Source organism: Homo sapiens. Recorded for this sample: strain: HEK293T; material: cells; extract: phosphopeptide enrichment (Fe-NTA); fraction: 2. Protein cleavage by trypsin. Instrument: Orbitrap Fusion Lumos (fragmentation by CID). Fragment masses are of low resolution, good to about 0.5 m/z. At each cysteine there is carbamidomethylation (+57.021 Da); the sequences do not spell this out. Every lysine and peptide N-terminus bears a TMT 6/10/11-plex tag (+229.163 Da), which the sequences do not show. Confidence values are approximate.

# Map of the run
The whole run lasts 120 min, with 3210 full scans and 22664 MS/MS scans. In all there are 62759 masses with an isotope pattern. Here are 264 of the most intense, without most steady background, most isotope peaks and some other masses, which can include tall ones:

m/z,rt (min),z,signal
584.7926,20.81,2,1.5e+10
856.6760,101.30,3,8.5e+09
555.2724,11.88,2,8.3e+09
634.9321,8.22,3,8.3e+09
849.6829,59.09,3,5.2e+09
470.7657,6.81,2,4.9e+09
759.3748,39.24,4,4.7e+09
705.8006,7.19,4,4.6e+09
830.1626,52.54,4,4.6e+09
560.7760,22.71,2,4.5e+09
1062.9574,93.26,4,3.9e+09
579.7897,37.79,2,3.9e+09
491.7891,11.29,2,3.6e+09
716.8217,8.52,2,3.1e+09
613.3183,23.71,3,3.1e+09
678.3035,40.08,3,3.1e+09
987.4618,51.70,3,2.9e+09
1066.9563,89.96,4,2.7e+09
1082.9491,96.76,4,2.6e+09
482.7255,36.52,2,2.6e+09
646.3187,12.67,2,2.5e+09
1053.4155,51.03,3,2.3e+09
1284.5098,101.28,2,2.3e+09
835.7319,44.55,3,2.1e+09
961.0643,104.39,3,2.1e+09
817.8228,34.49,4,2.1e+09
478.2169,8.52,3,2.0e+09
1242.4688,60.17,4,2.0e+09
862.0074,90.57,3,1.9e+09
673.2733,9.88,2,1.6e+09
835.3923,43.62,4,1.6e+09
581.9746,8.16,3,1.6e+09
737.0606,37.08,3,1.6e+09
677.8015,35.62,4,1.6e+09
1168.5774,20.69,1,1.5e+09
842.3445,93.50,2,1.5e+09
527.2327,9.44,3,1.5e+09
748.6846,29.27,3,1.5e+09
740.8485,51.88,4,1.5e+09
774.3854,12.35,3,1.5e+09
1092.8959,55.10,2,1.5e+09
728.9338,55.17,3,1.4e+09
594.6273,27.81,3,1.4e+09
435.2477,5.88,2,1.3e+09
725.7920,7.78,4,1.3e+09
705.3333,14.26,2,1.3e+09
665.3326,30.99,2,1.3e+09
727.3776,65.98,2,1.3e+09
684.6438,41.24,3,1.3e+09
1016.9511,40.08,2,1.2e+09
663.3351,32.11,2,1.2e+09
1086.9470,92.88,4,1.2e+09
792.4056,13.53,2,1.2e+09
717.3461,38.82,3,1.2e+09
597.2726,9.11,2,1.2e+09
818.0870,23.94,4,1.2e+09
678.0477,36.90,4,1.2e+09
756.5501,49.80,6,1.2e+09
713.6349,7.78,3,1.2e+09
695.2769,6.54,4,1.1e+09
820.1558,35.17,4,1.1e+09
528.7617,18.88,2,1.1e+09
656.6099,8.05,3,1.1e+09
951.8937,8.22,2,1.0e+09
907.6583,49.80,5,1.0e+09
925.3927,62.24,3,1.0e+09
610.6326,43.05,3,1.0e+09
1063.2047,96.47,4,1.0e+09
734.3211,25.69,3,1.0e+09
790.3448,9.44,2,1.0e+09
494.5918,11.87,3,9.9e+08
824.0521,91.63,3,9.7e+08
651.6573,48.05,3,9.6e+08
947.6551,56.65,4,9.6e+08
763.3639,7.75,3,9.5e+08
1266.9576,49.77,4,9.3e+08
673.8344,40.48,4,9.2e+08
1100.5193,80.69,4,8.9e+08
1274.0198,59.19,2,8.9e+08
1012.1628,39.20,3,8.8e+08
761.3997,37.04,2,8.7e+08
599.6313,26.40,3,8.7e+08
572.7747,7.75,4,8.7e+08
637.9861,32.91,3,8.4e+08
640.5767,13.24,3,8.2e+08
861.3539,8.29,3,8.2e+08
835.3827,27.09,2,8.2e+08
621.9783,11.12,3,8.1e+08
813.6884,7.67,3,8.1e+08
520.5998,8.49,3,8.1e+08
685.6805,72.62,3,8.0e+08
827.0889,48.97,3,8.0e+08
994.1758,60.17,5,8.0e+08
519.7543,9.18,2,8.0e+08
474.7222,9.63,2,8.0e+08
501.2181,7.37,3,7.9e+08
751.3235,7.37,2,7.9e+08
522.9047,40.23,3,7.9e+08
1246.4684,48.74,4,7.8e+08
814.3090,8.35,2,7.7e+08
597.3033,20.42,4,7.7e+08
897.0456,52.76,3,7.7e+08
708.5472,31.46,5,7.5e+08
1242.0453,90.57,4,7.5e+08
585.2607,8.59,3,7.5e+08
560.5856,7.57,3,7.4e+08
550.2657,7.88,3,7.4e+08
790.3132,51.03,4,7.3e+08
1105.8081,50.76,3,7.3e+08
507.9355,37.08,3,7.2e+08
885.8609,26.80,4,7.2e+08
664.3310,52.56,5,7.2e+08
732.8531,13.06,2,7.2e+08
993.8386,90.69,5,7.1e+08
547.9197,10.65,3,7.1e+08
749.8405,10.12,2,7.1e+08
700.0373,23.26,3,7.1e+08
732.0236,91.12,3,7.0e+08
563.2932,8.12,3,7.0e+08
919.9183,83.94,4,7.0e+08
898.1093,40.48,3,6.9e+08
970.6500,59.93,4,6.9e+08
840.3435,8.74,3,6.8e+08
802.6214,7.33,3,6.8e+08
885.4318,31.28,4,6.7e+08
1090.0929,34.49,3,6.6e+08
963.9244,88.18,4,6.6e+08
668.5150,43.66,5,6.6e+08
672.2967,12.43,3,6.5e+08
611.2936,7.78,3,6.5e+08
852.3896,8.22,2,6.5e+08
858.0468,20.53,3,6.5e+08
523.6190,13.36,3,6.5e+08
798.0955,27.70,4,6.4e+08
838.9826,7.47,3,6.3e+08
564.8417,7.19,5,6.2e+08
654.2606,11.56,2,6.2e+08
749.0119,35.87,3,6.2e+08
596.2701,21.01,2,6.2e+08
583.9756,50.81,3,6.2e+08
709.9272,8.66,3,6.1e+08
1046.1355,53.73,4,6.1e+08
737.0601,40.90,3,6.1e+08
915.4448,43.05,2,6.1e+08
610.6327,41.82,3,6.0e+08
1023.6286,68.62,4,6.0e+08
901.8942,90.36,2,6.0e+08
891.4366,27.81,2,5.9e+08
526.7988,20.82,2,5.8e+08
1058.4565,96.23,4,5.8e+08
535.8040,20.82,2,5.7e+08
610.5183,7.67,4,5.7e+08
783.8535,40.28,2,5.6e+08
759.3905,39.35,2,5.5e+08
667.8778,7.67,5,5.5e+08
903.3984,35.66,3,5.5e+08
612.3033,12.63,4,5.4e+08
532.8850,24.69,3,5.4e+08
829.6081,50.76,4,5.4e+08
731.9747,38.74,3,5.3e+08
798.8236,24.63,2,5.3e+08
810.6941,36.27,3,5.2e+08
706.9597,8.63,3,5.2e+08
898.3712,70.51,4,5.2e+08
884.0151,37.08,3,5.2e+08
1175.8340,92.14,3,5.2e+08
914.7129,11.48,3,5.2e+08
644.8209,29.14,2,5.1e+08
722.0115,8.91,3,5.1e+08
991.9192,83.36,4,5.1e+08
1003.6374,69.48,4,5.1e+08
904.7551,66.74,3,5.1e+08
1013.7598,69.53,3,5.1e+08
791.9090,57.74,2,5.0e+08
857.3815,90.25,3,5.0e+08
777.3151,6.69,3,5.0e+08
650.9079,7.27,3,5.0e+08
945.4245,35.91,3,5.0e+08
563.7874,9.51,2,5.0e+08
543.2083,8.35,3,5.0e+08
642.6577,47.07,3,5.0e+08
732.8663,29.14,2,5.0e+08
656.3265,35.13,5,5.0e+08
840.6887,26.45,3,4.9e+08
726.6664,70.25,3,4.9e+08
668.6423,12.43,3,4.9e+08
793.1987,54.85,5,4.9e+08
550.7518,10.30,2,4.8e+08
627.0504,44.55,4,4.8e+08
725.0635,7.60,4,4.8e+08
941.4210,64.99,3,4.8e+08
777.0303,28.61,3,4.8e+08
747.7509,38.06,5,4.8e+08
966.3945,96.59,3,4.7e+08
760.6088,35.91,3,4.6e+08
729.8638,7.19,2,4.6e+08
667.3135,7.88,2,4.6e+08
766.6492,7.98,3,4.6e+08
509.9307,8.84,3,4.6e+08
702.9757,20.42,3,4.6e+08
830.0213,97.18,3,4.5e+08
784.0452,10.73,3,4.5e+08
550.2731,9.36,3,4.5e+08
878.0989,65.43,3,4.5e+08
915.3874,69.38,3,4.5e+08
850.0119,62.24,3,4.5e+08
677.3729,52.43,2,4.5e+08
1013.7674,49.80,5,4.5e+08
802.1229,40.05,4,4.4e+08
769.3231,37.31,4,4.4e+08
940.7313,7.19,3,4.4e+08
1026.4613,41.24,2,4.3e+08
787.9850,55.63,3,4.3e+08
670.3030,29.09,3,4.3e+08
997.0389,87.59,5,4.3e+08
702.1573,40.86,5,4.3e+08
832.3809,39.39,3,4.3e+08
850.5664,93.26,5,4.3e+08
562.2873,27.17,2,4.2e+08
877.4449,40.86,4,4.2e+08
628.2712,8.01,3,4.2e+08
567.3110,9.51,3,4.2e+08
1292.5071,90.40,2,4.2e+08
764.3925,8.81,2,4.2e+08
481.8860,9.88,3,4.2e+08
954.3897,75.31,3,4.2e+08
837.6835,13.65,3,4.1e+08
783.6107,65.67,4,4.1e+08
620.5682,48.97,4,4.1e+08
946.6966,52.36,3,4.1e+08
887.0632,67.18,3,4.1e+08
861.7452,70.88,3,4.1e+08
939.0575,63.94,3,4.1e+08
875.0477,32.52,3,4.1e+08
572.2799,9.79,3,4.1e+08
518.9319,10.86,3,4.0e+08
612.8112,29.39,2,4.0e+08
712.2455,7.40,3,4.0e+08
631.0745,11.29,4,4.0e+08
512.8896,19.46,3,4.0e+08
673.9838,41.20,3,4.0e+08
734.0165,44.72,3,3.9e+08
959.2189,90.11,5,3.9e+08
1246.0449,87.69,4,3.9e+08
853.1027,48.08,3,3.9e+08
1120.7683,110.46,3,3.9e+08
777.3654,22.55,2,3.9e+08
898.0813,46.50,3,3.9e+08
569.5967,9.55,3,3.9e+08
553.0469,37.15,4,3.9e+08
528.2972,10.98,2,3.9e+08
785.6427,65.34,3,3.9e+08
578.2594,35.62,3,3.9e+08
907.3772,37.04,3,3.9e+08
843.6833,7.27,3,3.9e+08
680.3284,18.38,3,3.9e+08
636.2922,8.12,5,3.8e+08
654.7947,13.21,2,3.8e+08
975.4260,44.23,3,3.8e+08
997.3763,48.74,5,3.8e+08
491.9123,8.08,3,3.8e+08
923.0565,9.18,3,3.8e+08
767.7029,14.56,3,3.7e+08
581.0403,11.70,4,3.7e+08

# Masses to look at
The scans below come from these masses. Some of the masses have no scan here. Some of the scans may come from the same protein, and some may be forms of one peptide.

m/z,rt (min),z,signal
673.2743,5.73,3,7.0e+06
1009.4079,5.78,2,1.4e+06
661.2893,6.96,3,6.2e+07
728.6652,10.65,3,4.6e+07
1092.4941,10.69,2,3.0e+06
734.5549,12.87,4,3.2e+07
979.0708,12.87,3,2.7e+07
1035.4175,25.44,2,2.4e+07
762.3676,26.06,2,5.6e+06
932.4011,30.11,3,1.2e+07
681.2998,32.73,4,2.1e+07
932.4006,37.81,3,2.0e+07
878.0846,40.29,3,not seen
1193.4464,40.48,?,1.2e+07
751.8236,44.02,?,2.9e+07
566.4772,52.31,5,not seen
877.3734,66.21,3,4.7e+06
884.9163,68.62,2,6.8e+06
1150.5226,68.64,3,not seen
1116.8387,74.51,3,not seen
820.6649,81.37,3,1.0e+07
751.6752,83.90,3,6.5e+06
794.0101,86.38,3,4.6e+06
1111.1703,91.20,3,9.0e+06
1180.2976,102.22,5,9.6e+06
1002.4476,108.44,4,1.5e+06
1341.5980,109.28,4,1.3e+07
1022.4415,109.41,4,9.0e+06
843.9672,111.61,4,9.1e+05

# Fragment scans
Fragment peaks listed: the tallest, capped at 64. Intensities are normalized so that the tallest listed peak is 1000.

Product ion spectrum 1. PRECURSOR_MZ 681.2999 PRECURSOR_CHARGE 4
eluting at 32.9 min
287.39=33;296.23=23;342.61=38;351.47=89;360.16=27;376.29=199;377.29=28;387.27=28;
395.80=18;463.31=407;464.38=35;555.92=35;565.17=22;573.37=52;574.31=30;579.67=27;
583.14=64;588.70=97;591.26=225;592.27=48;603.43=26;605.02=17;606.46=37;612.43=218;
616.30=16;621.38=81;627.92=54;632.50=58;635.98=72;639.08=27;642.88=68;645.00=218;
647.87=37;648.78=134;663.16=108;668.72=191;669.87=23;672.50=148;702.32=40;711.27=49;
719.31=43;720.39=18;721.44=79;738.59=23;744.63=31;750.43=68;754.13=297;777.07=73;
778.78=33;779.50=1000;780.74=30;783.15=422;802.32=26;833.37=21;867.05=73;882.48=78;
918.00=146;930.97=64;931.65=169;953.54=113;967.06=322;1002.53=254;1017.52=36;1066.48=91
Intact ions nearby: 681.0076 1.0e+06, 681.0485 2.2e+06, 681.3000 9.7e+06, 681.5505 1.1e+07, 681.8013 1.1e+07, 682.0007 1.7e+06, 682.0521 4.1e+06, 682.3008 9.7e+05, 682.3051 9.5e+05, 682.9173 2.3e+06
First choice: S(+79.97)KGDS(+79.97)DIS(+79.97)DEEAAQQSK
Confidence in the match: high
Next best: none in contention
Protein: Zinc finger CCCH domain-containing protein 13 (ZC3H13, Q5T200)
What each peak is:
376.29,y1
377.29,y1 M+1
463.31,y2
464.38,y2 M+1
555.92,b6-H3PO4(2+)
573.37,y3-H2O
591.26,y3
592.27,y3 M+1
612.43,b7-H3PO4(2+)
702.32,y4-NH3
719.31,y4
720.39,y4 M+1
783.15,a3 or b16(3+)
802.32,b9(2+)
882.48,b11-H3PO4(2+)
918.00,b12-H3PO4(2+)
931.65,b11(2+)
953.54,b13-H3PO4(2+)
967.06,b12(2+)
1002.53,b13(2+)
1017.52,b14-H3PO4(2+)
1066.48,b14(2+)

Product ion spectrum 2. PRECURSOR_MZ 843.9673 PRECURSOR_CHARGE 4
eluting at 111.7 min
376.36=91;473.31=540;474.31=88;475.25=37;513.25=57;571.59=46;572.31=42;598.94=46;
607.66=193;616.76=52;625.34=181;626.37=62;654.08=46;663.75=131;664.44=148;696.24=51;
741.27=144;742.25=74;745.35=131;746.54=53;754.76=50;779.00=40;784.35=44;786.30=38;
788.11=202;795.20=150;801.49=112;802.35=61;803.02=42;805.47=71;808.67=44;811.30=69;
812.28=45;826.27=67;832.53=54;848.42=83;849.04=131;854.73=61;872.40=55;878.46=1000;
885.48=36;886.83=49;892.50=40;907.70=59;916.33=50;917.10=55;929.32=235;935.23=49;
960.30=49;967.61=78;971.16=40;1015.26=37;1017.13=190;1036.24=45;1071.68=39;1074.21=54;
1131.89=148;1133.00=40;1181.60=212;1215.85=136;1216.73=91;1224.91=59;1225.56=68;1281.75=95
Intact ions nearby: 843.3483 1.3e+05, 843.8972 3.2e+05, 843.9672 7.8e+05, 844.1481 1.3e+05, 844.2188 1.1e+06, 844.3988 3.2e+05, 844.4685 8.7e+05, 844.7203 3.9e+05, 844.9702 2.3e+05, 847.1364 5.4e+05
First choice: ILLSQTTGVAIPLHASSLDDVSLAST(+79.97)PK
Confidence in the match: moderate
Next best: ILLSQTTGVAIPLHASSLDDVSLAS(+79.97)TPK, very low
Localization is not certain.
Protein: Nucleoprotein TPR (TPR, P12270)
What each peak is, taking the likeliest candidate:
376.36,y1
473.31,y2
474.31,y2 M+1
741.27,y4
742.25,y4 M+1
784.35,b5
801.49,y14-H3PO4(2+)
878.46,b24(3+)
885.48,b6
1074.21,b19(2+)
1131.89,b20(2+)
1181.60,b21(2+)
1215.85,b22-H2O(2+)
1224.91,b22(2+)

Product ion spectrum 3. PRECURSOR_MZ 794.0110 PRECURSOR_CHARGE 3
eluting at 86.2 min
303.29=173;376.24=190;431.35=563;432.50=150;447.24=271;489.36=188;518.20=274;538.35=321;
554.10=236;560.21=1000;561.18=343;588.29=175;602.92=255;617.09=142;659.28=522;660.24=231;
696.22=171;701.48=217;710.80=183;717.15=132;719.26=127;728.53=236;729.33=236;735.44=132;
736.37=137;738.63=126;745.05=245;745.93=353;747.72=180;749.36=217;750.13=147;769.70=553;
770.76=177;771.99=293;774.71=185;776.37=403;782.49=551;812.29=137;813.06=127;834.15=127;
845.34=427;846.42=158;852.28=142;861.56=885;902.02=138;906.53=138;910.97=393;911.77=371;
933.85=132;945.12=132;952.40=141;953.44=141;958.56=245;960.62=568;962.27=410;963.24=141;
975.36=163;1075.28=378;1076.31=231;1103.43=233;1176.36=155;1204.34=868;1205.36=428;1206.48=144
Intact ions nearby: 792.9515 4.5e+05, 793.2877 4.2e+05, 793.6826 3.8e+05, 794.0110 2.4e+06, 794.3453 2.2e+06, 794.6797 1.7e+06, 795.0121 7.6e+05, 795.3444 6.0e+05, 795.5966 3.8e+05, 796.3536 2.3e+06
First choice: ASMS(+79.97)EFLESEDGEVEQQR
Confidence in the match: low
Next best: AS(+79.97)MSEFLESEDGEVEQQR, low
Localization is not certain.
Protein: Polycomb protein SUZ12 (SUZ12, Q15022)
What each peak is, taking the likeliest candidate:
303.29,y2
431.35,y3
432.50,y3 M+1
560.21,y4
561.18,y4 M+1
588.29,b4-H3PO4
659.28,y5
660.24,y5 M+1
710.80,b10(2+)
717.15,b5-H3PO4
719.26,b11-H3PO4(2+)
747.72,b12-H3PO4(2+)
812.29,b13-H3PO4(2+)
845.34,y7
846.42,y7 M+1
852.28,b13-H2O(2+)
861.56,b13(2+)
902.02,b14-H2O(2+)
910.97,b14(2+)
960.62,y8
962.27,b6
963.24,b6 M+1
975.36,b15(2+)
1075.28,b7
1076.31,b7 M+1
1103.43,b17(2+)
1176.36,y10
1204.34,b8
1205.36,b8 M+1

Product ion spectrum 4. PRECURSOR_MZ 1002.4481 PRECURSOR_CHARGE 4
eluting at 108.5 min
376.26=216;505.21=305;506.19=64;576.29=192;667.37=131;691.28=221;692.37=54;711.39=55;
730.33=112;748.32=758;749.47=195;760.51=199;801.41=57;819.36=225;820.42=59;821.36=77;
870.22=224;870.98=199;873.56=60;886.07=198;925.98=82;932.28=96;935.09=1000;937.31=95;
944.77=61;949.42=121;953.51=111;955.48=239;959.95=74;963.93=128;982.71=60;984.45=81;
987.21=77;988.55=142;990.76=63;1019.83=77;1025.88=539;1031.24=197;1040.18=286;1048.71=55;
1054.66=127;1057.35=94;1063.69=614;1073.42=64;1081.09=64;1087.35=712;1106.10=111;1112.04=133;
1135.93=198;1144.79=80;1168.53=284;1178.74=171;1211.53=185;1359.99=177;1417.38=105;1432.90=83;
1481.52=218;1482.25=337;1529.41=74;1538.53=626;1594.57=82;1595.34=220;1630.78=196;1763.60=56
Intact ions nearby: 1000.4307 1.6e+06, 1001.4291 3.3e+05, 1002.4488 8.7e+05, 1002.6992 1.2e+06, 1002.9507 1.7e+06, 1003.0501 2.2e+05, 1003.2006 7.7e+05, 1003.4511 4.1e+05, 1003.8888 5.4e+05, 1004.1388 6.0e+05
First choice: LDDAHS(+79.97)LGSGAGEGYEPIS(+79.97)DDELDEILAGDAEK
Confidence in the match: low
Next best: LDDAHSLGS(+79.97)GAGEGYEPIS(+79.97)DDELDEILAGDAEK, low
Localization is not certain.
Protein: Zinc finger CCCH domain-containing protein 13 (ZC3H13, Q5T200)
What each peak is, taking the likeliest candidate:
376.26,y1
505.21,y2
506.19,y2 M+1
576.29,y3
667.37,b11(2+)
691.28,y4
692.37,y4 M+1
711.39,b13-H3PO4(2+)
730.33,y5-H2O
748.32,y5
749.47,y5 M+1
760.51,b13(2+)
801.41,y6-H2O
819.36,y6
820.42,y6 M+1
821.36,b15-H3PO4(2+)
870.22,b15(2+)
886.07,b16-H3PO4(2+)
925.98,b16-H2O(2+)
935.09,b16(2+)
990.76,b18-H3PO4(2+)
1040.18,b18(2+)
1359.99,b23(2+)
1417.38,b24(2+)
1481.52,b25(2+)
1538.53,b26(2+)
1594.57,b27(2+)

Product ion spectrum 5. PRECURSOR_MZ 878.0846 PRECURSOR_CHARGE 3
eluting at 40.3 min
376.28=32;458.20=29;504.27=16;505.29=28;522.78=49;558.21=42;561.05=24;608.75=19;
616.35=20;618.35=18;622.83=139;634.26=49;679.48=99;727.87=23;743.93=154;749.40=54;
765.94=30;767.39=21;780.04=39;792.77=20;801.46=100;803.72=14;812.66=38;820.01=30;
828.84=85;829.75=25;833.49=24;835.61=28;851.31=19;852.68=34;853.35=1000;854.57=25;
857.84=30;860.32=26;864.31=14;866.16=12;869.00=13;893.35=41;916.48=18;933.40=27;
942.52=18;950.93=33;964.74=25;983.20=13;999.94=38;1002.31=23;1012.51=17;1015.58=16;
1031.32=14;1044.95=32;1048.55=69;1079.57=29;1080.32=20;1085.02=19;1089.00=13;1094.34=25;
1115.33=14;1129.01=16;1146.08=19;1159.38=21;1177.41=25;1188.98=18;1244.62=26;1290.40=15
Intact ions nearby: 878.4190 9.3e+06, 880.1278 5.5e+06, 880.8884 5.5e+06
First choice: KGAAEEAELEDS(+79.97)DDEEK
Confidence in the match: very high
Next best: none in contention
Protein: Tuftelin-interacting protein 11 (TFIP11, Q9UBB9)
What each peak is:
376.28,y1
505.29,y2
522.78,b6(2+)
622.83,b8(2+)
679.48,b9(2+)
743.93,b10(2+)
749.40,y4
801.46,b11(2+)
893.35,b13-H3PO4(2+)
933.40,y6-H3PO4
999.94,b14(2+)
1048.55,y7-H3PO4
1177.41,y8-H3PO4
1244.62,b8

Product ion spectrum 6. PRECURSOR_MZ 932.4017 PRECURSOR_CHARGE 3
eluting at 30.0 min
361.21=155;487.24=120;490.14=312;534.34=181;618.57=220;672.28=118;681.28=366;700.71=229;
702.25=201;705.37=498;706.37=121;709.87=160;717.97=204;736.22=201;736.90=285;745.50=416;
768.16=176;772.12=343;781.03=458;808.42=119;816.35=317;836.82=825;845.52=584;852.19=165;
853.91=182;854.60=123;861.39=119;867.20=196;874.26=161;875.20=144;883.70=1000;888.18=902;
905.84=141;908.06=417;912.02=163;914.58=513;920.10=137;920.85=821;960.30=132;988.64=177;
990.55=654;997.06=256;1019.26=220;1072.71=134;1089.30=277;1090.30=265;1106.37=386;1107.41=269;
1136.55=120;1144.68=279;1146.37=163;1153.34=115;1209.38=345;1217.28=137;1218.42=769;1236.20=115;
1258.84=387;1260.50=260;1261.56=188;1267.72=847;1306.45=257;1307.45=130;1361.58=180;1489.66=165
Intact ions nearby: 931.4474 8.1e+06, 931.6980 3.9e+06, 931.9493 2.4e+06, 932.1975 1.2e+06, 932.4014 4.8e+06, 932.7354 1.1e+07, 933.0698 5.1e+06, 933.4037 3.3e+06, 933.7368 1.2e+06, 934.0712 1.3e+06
First choice: AADSQNSGEGNTGAAESS(+79.97)FSQEVSR
Confidence in the match: moderate
Next best: AADSQNSGEGNTGAAES(+79.97)SFSQEVSR, very low
Localization is not certain.
Protein: Nucleoprotein TPR (TPR, P12270)
What each peak is, taking the likeliest candidate:
361.21,y3
487.24,b3
490.14,y4
672.28,b12-H2O(2+)
681.28,b12(2+)
700.71,b13-H2O(2+)
702.25,b5
705.37,y6
706.37,y6 M+1
709.87,b13(2+)
717.97,y13(2+)
736.22,b14-H2O(2+)
745.50,b14(2+)
768.16,y14(2+)
772.12,b15-H2O(2+)
781.03,b15(2+)
816.35,b6
845.52,b16(2+)
852.19,y7
853.91,y16(2+)
960.30,b8
990.55,y19(2+)
997.06,b19-H3PO4(2+)
1019.26,y8
1106.37,y9
1107.41,y9 M+1
1144.68,b21-H2O(2+)
1146.37,b10
1153.34,b21(2+)
1260.50,b11
1261.56,b11 M+1
1267.72,b23(2+)
1306.45,y11
1307.45,y11 M+1
1361.58,b12
1489.66,b14

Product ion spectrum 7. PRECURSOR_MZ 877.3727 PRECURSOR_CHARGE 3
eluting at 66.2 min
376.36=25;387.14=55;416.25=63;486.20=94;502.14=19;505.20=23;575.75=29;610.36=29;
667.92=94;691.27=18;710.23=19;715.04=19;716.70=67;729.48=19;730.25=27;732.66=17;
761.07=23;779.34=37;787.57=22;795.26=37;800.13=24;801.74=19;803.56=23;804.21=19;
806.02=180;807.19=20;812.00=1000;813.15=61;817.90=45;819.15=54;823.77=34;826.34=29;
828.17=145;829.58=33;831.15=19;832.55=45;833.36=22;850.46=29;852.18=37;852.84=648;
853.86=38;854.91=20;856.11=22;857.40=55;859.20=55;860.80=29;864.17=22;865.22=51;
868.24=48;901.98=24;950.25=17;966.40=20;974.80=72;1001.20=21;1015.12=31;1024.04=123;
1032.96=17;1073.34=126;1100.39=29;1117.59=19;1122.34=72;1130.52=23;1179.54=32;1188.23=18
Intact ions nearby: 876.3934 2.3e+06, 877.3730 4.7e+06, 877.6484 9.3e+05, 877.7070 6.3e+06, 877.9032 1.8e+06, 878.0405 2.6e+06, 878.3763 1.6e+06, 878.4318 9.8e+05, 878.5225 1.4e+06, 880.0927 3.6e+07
First choice: KEDTAFS(+79.97)DWS(+79.97)DEDVPDR
Confidence in the match: very high
Next best: none in contention
Protein: Zinc finger CCCH domain-containing protein 13 (ZC3H13, Q5T200)
What each peak is:
387.14,y3
486.20,y4
610.36,b7-H3PO4(2+)
667.92,b8-H3PO4(2+)
730.25,y6
761.07,b9-H3PO4(2+)
806.02,y12-NH3(2+)
828.17,y7-NH3
901.98,b11-H3PO4(2+)
1024.04,b13-H3PO4(2+)
1073.34,b14-H3PO4(2+) or b13(2+)
1100.39,y9-H3PO4
1179.54,b16-H3PO4(2+)

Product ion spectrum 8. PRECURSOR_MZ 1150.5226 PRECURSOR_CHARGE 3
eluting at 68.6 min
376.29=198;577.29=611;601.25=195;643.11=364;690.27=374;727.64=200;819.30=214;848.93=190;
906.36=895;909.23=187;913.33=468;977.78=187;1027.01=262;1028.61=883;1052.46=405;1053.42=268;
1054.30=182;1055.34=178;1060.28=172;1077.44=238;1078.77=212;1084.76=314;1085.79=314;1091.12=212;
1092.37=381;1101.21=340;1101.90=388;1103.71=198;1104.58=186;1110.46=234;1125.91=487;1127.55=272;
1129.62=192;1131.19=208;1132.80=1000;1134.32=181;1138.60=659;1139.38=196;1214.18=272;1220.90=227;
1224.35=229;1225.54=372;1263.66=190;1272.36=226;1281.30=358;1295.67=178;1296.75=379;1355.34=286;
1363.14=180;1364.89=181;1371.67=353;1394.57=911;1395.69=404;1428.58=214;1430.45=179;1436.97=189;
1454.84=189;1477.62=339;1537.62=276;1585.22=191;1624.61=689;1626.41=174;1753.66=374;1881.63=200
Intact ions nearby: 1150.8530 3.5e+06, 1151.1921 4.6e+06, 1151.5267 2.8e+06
First choice: GESAS(+79.97)PANEEITEEQNGTAN(+0.98)GFSEINSK
Confidence in the match: high
Next best: none in contention
Protein: Polycomb protein SUZ12 (SUZ12, Q15022)
What each peak is:
376.29,y1
577.29,y3
690.27,y4
819.30,y5
848.93,y14(2+)
906.36,y6
909.23,b7
913.33,y15(2+)
977.78,b17-H3PO4(2+) or y16(2+)
1027.01,b17(2+)
1028.61,y17(2+)
1077.44,b18(2+)
1084.76,y18(2+)
1110.46,y8
1134.32,b9-H2O
1214.18,y20(2+)
1225.54,y9
1263.66,b22-H2O(2+)
1272.36,b22(2+)
1281.30,b10
1296.75,y10
1355.34,y23(2+)
1371.67,b24-H2O(2+)
1394.57,b11
1395.69,b11 M+1
1428.58,b25-H2O(2+) or b25-NH3(2+)
1436.97,b25(2+)
1454.84,y12
1477.62,b12-H2O
1537.62,b27(2+)
1624.61,b13
1753.66,b14
1881.63,b15

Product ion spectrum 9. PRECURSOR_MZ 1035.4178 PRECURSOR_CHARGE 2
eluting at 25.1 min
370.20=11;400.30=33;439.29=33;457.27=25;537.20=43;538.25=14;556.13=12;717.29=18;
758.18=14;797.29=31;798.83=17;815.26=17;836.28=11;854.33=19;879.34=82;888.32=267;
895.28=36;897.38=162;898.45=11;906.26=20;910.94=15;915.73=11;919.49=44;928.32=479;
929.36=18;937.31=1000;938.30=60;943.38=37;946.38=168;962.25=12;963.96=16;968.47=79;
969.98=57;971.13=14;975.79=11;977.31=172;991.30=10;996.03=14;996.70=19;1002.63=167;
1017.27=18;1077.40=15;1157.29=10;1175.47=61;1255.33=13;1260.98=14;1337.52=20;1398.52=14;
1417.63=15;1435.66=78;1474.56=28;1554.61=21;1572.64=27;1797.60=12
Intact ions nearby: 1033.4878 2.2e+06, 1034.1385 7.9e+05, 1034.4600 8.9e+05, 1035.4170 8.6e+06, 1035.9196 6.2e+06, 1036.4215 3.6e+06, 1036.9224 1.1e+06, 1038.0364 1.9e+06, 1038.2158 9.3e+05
First choice: S(+79.97)AS(+79.97)PYPSHSLSS(+79.97)PQR
Confidence in the match: moderate
Next best: S(+79.97)AS(+79.97)PYPSHS(+79.97)LSSPQR, very low; S(+79.97)AS(+79.97)PYPSHSLS(+79.97)SPQR, very low
Localization is not certain.
Protein: Zinc finger CCCH domain-containing protein 13 (ZC3H13, Q5T200)
What each peak is, taking the likeliest candidate:
370.20,b2-H3PO4
400.30,y3
537.20,b3-H3PO4
538.25,b3-H3PO4 M+1
797.29,b5-H3PO4
895.28,b5
1175.47,y10
1337.52,y12-H3PO4
1435.66,y12
1572.64,b12-H3PO4
1797.60,b14-H3PO4

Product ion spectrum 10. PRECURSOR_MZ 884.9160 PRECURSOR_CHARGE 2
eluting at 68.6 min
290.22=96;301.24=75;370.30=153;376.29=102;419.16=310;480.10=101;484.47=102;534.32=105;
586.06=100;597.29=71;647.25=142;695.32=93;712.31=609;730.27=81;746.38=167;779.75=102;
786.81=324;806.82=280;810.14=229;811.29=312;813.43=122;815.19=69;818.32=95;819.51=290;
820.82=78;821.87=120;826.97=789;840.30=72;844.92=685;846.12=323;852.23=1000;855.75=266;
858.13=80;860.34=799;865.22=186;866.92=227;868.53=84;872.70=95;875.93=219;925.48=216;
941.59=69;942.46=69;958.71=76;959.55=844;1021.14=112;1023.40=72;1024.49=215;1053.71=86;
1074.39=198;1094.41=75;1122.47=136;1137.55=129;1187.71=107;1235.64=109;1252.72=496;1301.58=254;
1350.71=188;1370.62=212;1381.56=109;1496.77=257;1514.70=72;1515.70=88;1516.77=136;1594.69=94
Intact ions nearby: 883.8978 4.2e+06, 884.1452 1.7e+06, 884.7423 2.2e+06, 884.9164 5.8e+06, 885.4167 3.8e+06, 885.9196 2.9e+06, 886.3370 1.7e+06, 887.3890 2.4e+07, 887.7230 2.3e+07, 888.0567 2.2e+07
First choice: AS(+79.97)NIDNVVLDEDR
Confidence in the match: very high
Next best: none in contention
Protein: Transcription elongation factor SPT5 (SUPT5H, O00267)
What each peak is:
290.22,y2
301.24,b1
370.30,b2-H3PO4
419.16,y3
534.32,y4
597.29,b4-H3PO4
647.25,y5
695.32,b4
712.31,b5-H3PO4
746.38,y6
810.14,b5
875.93,precursor-H2O(2+)
925.48,b7-H3PO4
941.59,y8-H2O
942.46,y8-NH3
959.55,y8
1023.40,b7
1024.49,b8-H3PO4
1074.39,y9
1094.41,a8
1122.47,b8
1137.55,b9-H3PO4
1187.71,y10
1235.64,b9
1252.72,b10-H3PO4
1301.58,y11
1350.71,b10
1370.62,y12-H3PO4
1381.56,b11-H3PO4
1496.77,b12-H3PO4
1594.69,b12

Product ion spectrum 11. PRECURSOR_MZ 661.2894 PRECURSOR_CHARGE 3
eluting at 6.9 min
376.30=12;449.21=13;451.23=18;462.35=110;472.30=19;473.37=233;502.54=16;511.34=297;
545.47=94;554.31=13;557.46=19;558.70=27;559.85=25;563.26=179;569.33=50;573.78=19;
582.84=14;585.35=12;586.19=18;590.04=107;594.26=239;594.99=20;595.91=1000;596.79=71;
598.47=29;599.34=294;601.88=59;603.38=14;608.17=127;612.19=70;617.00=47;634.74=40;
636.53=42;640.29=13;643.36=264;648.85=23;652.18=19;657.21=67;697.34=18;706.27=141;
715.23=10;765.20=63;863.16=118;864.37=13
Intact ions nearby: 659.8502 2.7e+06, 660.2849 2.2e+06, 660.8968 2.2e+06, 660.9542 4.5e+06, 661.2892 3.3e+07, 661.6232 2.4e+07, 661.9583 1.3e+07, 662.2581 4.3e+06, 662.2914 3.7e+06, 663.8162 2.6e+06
First choice: NEGS(+79.97)PS(+79.97)PRQS(+79.97)PK
Confidence in the match: moderate
Next best: none in contention
Protein: Zinc finger CCCH domain-containing protein 13 (ZC3H13, Q5T200), if the peptide is right
What each peak is:
462.35,y6-H3PO4(2+)
473.37,y2
511.34,y6(2+)
558.70,b8-H3PO4(2+)
608.17,b8(2+)
643.36,y8(2+)
706.27,b10-H3PO4(2+) or y10-H3PO4(2+)

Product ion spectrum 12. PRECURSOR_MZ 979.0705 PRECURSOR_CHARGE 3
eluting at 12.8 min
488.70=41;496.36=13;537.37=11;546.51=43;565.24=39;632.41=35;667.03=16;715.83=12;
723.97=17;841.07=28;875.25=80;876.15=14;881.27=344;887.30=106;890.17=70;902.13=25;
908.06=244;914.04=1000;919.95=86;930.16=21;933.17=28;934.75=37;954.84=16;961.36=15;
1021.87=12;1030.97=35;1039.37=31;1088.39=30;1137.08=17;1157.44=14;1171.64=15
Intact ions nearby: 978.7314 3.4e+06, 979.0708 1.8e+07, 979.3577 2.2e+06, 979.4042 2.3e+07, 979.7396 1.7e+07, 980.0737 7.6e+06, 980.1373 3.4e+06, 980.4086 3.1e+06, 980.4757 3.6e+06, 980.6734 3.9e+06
First choice: EHS(+79.97)PDS(+79.97)DAYNS(+79.97)GDDKNEK
Confidence in the match: high
Next best: EHS(+79.97)PDSDAY(+79.97)NS(+79.97)GDDKNEK, very low
Localization is not certain.
Protein: Zinc finger CCCH domain-containing protein 13 (ZC3H13, Q5T200)
What each peak is, taking the likeliest candidate:
546.51,y5(2+)
565.24,b3-H3PO4
841.07,y11-H3PO4(2+)
875.25,b5
876.15,b5 M+1
881.27,y11-H2O(2+) or y11-NH3(2+)
890.17,y11(2+)
914.04,b13-H2O(2+)
1030.97,y13(2+)
1039.37,y14-H3PO4(2+)

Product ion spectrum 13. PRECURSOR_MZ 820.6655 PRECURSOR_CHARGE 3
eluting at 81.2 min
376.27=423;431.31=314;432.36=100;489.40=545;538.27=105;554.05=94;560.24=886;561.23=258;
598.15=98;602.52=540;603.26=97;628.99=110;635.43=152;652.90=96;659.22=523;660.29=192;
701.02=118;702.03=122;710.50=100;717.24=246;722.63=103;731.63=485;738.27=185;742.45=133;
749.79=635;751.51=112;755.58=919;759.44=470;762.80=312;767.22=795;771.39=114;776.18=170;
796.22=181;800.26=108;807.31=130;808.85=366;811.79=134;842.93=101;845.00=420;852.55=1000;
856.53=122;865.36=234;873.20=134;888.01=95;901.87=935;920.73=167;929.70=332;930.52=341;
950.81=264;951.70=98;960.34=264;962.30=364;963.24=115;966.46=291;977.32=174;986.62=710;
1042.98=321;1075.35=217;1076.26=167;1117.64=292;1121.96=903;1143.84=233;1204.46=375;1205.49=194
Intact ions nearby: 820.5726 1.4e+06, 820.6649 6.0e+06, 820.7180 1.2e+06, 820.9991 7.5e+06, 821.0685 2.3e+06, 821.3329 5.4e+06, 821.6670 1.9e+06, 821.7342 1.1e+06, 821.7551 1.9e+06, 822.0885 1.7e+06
First choice: ASMS(+79.97)EFLES(+79.97)EDGEVEQQR
Confidence in the match: low
Next best: AS(+79.97)MSEFLES(+79.97)EDGEVEQQR, very low
Localization is not certain.
Protein: Polycomb protein SUZ12 (SUZ12, Q15022)
What each peak is, taking the likeliest candidate:
431.31,y3
432.36,y3 M+1
560.24,y4
561.23,y4 M+1
628.99,y10(2+)
659.22,y5
660.29,y5 M+1
717.24,b5-H3PO4
749.79,y12(2+)
759.44,b11-H3PO4(2+)
852.55,b13-H3PO4(2+)
888.01,y14(2+)
950.81,b14(2+)
960.34,y8
962.30,b6
963.24,b6 M+1
966.46,b15-H3PO4(2+)
1075.35,b7
1076.26,b7 M+1
1143.84,b17(2+)
1204.46,b8
1205.49,b8 M+1

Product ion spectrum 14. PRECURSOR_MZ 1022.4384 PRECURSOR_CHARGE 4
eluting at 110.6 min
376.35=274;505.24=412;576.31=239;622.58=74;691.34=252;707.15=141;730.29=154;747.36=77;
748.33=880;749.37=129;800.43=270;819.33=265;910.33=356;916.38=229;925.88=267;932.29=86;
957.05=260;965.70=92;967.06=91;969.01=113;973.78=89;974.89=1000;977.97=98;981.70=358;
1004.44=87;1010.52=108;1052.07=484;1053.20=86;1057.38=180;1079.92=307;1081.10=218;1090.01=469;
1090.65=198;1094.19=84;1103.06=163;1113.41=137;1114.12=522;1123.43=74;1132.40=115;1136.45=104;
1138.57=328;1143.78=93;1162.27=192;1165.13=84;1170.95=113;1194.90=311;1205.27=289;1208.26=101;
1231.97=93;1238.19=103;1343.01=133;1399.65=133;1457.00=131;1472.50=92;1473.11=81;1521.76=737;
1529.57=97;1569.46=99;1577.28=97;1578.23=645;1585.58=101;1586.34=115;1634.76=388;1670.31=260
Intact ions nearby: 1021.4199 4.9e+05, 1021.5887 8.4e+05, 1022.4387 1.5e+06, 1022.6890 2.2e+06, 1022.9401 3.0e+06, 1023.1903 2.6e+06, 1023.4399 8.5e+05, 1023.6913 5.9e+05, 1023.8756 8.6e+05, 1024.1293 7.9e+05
First choice: not identified

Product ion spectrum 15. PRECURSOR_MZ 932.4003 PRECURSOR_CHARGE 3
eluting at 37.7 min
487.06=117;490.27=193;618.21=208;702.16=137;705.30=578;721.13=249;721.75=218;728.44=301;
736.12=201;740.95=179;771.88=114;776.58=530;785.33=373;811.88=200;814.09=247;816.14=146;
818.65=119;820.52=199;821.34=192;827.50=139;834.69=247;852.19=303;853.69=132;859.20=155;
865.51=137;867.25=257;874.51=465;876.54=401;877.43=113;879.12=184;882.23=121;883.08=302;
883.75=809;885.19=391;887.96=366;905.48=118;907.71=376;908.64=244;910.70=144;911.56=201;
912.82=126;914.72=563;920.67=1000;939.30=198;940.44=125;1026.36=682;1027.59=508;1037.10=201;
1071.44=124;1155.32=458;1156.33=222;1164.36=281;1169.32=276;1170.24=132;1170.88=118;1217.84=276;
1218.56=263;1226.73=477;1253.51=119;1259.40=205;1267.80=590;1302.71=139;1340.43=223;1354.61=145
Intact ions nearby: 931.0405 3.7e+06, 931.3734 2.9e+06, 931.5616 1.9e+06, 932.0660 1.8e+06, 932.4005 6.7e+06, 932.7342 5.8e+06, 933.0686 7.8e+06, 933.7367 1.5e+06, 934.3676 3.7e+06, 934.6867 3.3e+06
First choice: AADSQNS(+79.97)GEGNTGAAESSFSQEVSR
Confidence in the match: moderate
Next best: AADSQNSGEGNT(+79.97)GAAESSFSQEVSR, very low; AADS(+79.97)QNSGEGNTGAAESSFSQEVSR, very low
Localization is not certain.
Protein: Nucleoprotein TPR (TPR, P12270)
What each peak is, taking the likeliest candidate:
487.06,b3
490.27,y4
618.21,y5
702.16,b5
705.30,y6
721.13,b12(2+)
728.44,y14(2+)
771.88,b15-H3PO4(2+)
785.33,y15(2+) or b14(2+)
811.88,b15-H2O(2+)
814.09,y16(2+)
816.14,b6
852.19,y7
876.54,b16-H2O(2+)
885.19,b16(2+) or b7-H3PO4
939.30,y8
940.44,y8 M+1
1026.36,y9
1071.44,b9-H3PO4
1155.32,y10 or y22(2+)
1169.32,b9
1170.24,b9 M+1
1217.84,b22(2+)
1267.80,b23(2+)
1340.43,b11
1354.61,y13

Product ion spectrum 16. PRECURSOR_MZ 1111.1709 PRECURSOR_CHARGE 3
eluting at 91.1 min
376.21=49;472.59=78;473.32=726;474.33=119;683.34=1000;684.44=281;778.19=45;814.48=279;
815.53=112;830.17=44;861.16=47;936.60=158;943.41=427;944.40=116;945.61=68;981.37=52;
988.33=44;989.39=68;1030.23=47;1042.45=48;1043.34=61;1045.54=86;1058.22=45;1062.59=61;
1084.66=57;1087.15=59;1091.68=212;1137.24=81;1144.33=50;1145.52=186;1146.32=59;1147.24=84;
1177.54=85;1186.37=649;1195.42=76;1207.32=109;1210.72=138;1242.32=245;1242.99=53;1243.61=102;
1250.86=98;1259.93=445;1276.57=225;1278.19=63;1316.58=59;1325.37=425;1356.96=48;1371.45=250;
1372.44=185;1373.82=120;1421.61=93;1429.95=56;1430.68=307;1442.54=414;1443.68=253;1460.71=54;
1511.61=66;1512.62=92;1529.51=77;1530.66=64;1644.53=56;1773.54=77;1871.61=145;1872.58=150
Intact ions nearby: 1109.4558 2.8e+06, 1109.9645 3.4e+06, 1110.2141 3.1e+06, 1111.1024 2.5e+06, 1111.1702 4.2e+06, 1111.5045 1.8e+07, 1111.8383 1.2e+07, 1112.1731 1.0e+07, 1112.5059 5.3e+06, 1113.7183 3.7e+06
First choice: EEEEDS(+79.97)TIEASDQVSDDTVEMPLPK
Confidence in the match: moderate
Next best: EEEEDST(+79.97)IEASDQVSDDTVEMPLPK, very low
Localization is not certain.
Protein: Nucleoprotein TPR (TPR, P12270)
What each peak is, taking the likeliest candidate:
376.21,y1
473.32,y2
474.33,y2 M+1
683.34,y4
684.44,y4 M+1
814.48,y5
815.53,y5 M+1
861.16,b5
936.60,b14(2+) or y15-H2O(2+)
943.41,y6
944.40,y6 M+1
981.37,y16(2+)
988.33,b16-H3PO4(2+)
1042.45,y7
1045.54,y17(2+)
1145.52,b18(2+)
1210.72,b20-H3PO4(2+)
1242.32,b8
1250.86,b20-H2O(2+) or b20-NH3(2+)
1259.93,b20(2+)
1325.37,b21(2+)
1371.45,b9
1372.44,b9 M+1
1442.54,b10
1443.68,b10 M+1
1460.71,y11
1511.61,b11-H2O
1529.51,b11
1530.66,b11 M+1
1644.53,b12
1773.54,b14-H3PO4
1871.61,b14
1872.58,b14 M+1

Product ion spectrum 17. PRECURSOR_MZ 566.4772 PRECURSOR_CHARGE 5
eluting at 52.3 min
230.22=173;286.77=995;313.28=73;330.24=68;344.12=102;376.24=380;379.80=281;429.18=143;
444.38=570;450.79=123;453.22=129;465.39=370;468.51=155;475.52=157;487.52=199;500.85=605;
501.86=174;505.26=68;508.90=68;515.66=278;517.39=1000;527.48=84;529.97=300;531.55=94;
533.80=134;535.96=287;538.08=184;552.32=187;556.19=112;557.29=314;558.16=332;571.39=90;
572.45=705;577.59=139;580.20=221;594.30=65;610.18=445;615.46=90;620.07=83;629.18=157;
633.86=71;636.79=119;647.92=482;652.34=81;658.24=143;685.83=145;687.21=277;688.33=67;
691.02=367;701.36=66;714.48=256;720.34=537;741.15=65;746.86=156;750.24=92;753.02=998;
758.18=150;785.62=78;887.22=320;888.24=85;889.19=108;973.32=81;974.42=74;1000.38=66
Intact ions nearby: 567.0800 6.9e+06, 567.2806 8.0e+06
First choice: GAAEEAELEDS(+79.97)DDEEKPVK
Confidence in the match: very high
Next best: none in contention
Protein: Tuftelin-interacting protein 11 (TFIP11, Q9UBB9)
What each peak is:
286.77,y3(2+)
330.24,a2
376.24,y1
429.18,b3
465.39,y4(2+)
529.97,y5(2+)
556.19,b9-H2O(2+)
558.16,b4
572.45,y3
594.30,y6(2+)
610.18,y11(3+)
647.92,y12(3+)
687.21,b5
688.33,b5 M+1
691.02,y13(3+)
758.18,b6
887.22,b7
888.24,b7 M+1
1000.38,b8

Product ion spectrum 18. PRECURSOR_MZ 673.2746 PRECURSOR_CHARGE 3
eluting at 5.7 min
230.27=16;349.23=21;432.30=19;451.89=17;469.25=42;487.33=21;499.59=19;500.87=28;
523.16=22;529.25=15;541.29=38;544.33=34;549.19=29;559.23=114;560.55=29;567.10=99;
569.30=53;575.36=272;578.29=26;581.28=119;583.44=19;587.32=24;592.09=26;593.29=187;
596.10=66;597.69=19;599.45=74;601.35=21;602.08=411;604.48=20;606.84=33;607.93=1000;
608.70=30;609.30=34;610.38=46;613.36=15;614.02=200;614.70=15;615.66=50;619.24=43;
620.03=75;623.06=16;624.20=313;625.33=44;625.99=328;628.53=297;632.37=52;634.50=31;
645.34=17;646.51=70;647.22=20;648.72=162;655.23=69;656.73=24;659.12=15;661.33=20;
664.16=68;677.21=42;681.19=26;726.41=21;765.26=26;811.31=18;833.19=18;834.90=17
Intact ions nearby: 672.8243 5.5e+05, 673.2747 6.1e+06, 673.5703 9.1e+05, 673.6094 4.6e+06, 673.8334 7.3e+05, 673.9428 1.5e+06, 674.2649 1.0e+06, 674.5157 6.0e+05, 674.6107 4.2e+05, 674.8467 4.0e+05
First choice: S(+79.97)TS(+79.97)PAGQHHS(+79.97)PISSR
Confidence in the match: high
Next best: ST(+79.97)S(+79.97)PAGQHHS(+79.97)PISSR, very low
Localization is not certain.
Protein: Zinc finger CCCH domain-containing protein 13 (ZC3H13, Q5T200)
What each peak is, taking the likeliest candidate:
349.23,y3
544.33,y10-H3PO4(2+)
559.23,y5
567.10,b3-H3PO4
578.29,b8(2+)
593.29,y10(2+)
681.19,b10-H3PO4(2+)
726.41,y6

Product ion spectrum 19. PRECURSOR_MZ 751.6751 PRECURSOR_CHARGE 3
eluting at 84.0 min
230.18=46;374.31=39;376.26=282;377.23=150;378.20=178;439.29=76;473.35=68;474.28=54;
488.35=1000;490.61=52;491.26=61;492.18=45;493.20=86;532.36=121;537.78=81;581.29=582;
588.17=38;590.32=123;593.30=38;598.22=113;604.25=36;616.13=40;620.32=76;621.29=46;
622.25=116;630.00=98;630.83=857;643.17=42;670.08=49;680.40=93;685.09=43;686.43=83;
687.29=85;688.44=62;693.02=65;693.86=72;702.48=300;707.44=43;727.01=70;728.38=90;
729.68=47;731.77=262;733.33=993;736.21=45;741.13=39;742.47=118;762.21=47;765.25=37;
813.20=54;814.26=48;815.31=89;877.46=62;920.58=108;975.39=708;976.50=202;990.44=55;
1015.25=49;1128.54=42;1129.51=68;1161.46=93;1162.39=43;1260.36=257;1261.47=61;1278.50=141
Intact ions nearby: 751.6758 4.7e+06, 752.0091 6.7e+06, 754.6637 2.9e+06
First choice: SDS(+79.97)QAS(+79.97)LTVPLS(+79.97)PQVVR
Confidence in the match: low
Next best: S(+79.97)DSQAS(+79.97)LTVPLS(+79.97)PQVVR, very low; S(+79.97)DS(+79.97)QASLTVPLS(+79.97)PQVVR, very low
Localization is not certain.
Protein: Guanine nucleotide exchange protein SMCR8 (SMCR8, Q8TEV9)
What each peak is, taking the likeliest candidate:
439.29,y8-H3PO4(2+)
488.35,y8(2+)
537.78,y9(2+)
581.29,b8-H2O(2+) or y5-NH3
588.17,y10(2+)
590.32,b8(2+)
598.22,y5
630.83,b9-H2O(2+)
727.01,b4
728.38,y12(2+)
765.25,y6
877.46,y8-H3PO4
975.39,y8
976.50,y8 M+1
990.44,b15(2+)
1260.36,b9-H2O
1261.47,b9-H2O M+1
1278.50,b9

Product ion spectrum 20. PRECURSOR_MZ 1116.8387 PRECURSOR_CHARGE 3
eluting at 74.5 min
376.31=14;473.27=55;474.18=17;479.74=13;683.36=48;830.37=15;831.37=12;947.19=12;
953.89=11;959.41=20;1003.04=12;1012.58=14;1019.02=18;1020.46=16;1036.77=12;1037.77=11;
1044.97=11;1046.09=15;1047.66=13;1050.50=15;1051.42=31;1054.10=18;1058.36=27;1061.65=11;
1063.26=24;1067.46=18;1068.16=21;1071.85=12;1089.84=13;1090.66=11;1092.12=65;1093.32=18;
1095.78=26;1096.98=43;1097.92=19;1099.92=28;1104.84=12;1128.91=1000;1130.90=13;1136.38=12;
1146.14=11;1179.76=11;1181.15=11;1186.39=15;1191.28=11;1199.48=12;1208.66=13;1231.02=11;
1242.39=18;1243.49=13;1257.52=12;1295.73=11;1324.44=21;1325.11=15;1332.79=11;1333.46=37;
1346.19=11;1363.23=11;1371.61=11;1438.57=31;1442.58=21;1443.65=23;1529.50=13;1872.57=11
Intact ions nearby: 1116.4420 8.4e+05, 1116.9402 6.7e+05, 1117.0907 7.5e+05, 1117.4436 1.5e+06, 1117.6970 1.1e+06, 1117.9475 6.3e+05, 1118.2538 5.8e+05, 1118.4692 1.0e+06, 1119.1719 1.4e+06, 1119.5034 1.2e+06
First choice: EEEEDS(+79.97)TIEASDQVSDDTVEM(+15.99)PLPK with an M+1 precursor
Confidence in the match: low
Next best: EEEEDS(+79.97)TIEASDQ(+0.98)VSDDTVEM(+15.99)PLPK, very low; EEEEDST(+79.97)IEASDQVSDDTVEM(+15.99)PLPK with an M+1 precursor, very low
Protein: Nucleoprotein TPR (TPR, P12270)
What each peak is, taking the likeliest candidate:
473.27,y2
474.18,y2 M+1
683.36,y4
1333.46,b21(2+)
1438.57,b23(2+)
1442.58,b10
1443.65,b10 M+1

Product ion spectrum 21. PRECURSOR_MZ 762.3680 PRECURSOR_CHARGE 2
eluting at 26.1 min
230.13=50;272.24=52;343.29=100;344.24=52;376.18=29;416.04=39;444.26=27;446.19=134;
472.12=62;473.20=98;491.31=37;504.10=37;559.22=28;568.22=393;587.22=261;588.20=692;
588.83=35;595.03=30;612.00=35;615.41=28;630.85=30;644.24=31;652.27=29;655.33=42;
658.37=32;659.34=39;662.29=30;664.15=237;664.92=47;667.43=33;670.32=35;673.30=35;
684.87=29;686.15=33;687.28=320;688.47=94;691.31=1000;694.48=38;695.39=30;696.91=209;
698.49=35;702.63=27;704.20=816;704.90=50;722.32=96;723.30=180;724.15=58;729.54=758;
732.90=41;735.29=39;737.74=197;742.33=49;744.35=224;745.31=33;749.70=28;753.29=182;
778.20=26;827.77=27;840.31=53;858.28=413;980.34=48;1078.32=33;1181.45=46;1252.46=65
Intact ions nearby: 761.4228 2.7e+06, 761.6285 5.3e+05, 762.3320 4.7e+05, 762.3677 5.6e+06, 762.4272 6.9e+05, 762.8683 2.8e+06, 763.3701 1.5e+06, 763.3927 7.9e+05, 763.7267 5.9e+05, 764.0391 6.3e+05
First choice: TDLETS(+79.97)PGAAPR
Confidence in the match: low
Next best: TDLET(+79.97)SPGAAPR, very low
Localization is not certain.
Protein: Capping protein, Arp2/3 and myosin-I linker protein 2 (CARMIL2, Q6F5E8)
What each peak is, taking the likeliest candidate:
272.24,y2
343.29,y3
446.19,b2
559.22,b3
568.22,y6
670.32,b4-H2O
735.29,y7
753.29,precursor-H2O(2+)
858.28,b6-H3PO4
1181.45,b9
1252.46,b10

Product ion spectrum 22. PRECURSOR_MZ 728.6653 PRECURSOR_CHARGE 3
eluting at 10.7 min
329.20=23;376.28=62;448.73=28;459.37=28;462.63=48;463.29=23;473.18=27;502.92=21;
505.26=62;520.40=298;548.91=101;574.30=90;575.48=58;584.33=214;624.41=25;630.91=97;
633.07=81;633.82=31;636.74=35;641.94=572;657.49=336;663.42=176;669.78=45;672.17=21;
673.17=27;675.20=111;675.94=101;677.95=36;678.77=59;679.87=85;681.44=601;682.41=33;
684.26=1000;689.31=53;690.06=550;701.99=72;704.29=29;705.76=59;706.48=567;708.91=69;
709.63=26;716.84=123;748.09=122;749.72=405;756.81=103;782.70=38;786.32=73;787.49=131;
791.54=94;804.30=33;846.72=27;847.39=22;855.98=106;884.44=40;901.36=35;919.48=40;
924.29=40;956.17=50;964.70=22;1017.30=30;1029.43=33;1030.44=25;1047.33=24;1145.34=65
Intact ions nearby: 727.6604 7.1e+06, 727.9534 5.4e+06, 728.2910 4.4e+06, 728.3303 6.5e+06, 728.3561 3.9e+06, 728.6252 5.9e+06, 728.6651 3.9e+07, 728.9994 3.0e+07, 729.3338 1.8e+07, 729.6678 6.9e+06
First choice: ELNSNHDGADETS(+79.97)EK
Confidence in the match: high
Next best: ELNSNHDGADET(+79.97)SEK, very low
Localization is not certain.
Protein: Isoform 2 of Protein SET (SET, Q01105-2)
What each peak is, taking the likeliest candidate:
376.28,y1
505.26,y2
520.40,b7(2+)
548.91,b8(2+)
574.30,y3-H3PO4
584.33,b9(2+)
630.91,y9(2+)
633.07,b10-H2O(2+)
641.94,b10(2+)
672.17,y3
675.20,y4-H3PO4
706.48,b11(2+)
748.09,b12-H2O(2+) or y11-NH3(2+)
756.81,b12(2+) or y11(2+)
787.49,b5
791.54,b13-H3PO4(2+) or y12-NH3(2+)
804.30,y5-H3PO4
855.98,b14-H3PO4(2+)
884.44,y5-H2O
919.48,y6-H3PO4
1017.30,y6
1145.34,y8

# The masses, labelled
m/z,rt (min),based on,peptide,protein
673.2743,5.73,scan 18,S(+79.97)TS(+79.97)PAGQHHS(+79.97)PISSR (site uncertain),ZC3H13
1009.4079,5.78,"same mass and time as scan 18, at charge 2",S(+79.97)TS(+79.97)PAGQHHS(+79.97)PISSR (site uncertain),ZC3H13
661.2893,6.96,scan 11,NEGS(+79.97)PS(+79.97)PRQS(+79.97)PK (uncertain),"ZC3H13, if the peptide is right"
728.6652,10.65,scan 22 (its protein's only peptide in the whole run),ELNSNHDGADETS(+79.97)EK (site uncertain),SET (rests on one peptide)
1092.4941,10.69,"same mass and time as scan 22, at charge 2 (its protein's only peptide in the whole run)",ELNSNHDGADETS(+79.97)EK (site uncertain),SET (rests on one peptide)
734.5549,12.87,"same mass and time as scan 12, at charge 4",EHS(+79.97)PDS(+79.97)DAYNS(+79.97)GDDKNEK (site uncertain),ZC3H13
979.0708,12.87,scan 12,EHS(+79.97)PDS(+79.97)DAYNS(+79.97)GDDKNEK (site uncertain),ZC3H13
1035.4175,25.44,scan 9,S(+79.97)AS(+79.97)PYPSHSLSS(+79.97)PQR (site uncertain),ZC3H13
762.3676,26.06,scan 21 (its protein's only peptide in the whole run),TDLETS(+79.97)PGAAPR (site uncertain),CARMIL2 (rests on one peptide)
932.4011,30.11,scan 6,AADSQNSGEGNTGAAESS(+79.97)FSQEVSR (site uncertain),TPR
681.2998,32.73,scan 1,S(+79.97)KGDS(+79.97)DIS(+79.97)DEEAAQQSK,ZC3H13
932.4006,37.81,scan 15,AADSQNS(+79.97)GEGNTGAAESSFSQEVSR (site uncertain),TPR
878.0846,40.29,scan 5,KGAAEEAELEDS(+79.97)DDEEK,TFIP11
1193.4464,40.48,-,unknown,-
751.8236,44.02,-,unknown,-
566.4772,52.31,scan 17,GAAEEAELEDS(+79.97)DDEEKPVK,TFIP11
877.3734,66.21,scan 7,KEDTAFS(+79.97)DWS(+79.97)DEDVPDR,ZC3H13
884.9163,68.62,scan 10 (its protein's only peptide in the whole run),AS(+79.97)NIDNVVLDEDR,SUPT5H (rests on one peptide)
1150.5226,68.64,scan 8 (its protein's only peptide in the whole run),GESAS(+79.97)PANEEITEEQNGTAN(+0.98)GFSEINSK,SUZ12 (rests on one peptide)
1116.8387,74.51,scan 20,EEEEDS(+79.97)TIEASDQVSDDTVEM(+15.99)PLPK with an M+1 precursor (modification uncertain),TPR
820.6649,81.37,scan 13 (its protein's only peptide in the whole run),ASMS(+79.97)EFLES(+79.97)EDGEVEQQR (site uncertain),SUZ12 (rests on one peptide)
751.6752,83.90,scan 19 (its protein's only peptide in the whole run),SDS(+79.97)QAS(+79.97)LTVPLS(+79.97)PQVVR (site uncertain),SMCR8 (rests on one peptide)
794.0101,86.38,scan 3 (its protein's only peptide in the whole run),ASMS(+79.97)EFLESEDGEVEQQR (site uncertain),SUZ12 (rests on one peptide)
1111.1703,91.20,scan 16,EEEEDS(+79.97)TIEASDQVSDDTVEMPLPK (site uncertain),TPR
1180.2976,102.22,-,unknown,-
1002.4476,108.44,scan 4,LDDAHS(+79.97)LGSGAGEGYEPIS(+79.97)DDELDEILAGDAEK (site uncertain),ZC3H13
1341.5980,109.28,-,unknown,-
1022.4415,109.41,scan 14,unknown,-
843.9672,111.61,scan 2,ILLSQTTGVAIPLHASSLDDVSLAST(+79.97)PK (site uncertain),TPR

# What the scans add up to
- Scans 1, 4, 7, 9, 12 and 18: 6 peptides of Zinc finger CCCH domain-containing protein 13 (ZC3H13, Q5T200). These scans cover residues 316-330, 370-384, 843-860, 1010-1026, 1059-1075 and 1447-1479 of its 1668 residues. Scan 11 may belong here too.
- Scans 2, 6, 15, 16 and 20: 3 peptides of Nucleoprotein TPR (TPR, P12270). These scans cover residues 616-643, 1833-1857 and 2031-2055 of its 2363 residues.
- Scans 3, 8 and 13: 2 peptides of Polycomb protein SUZ12 (SUZ12, Q15022). These scans cover residues 538-555 and 691-718 of its 739 residues.
- Scans 5 and 17: 2 peptides of Tuftelin-interacting protein 11 (TFIP11, Q9UBB9). These scans cover residues 87-106 of its 837 residues.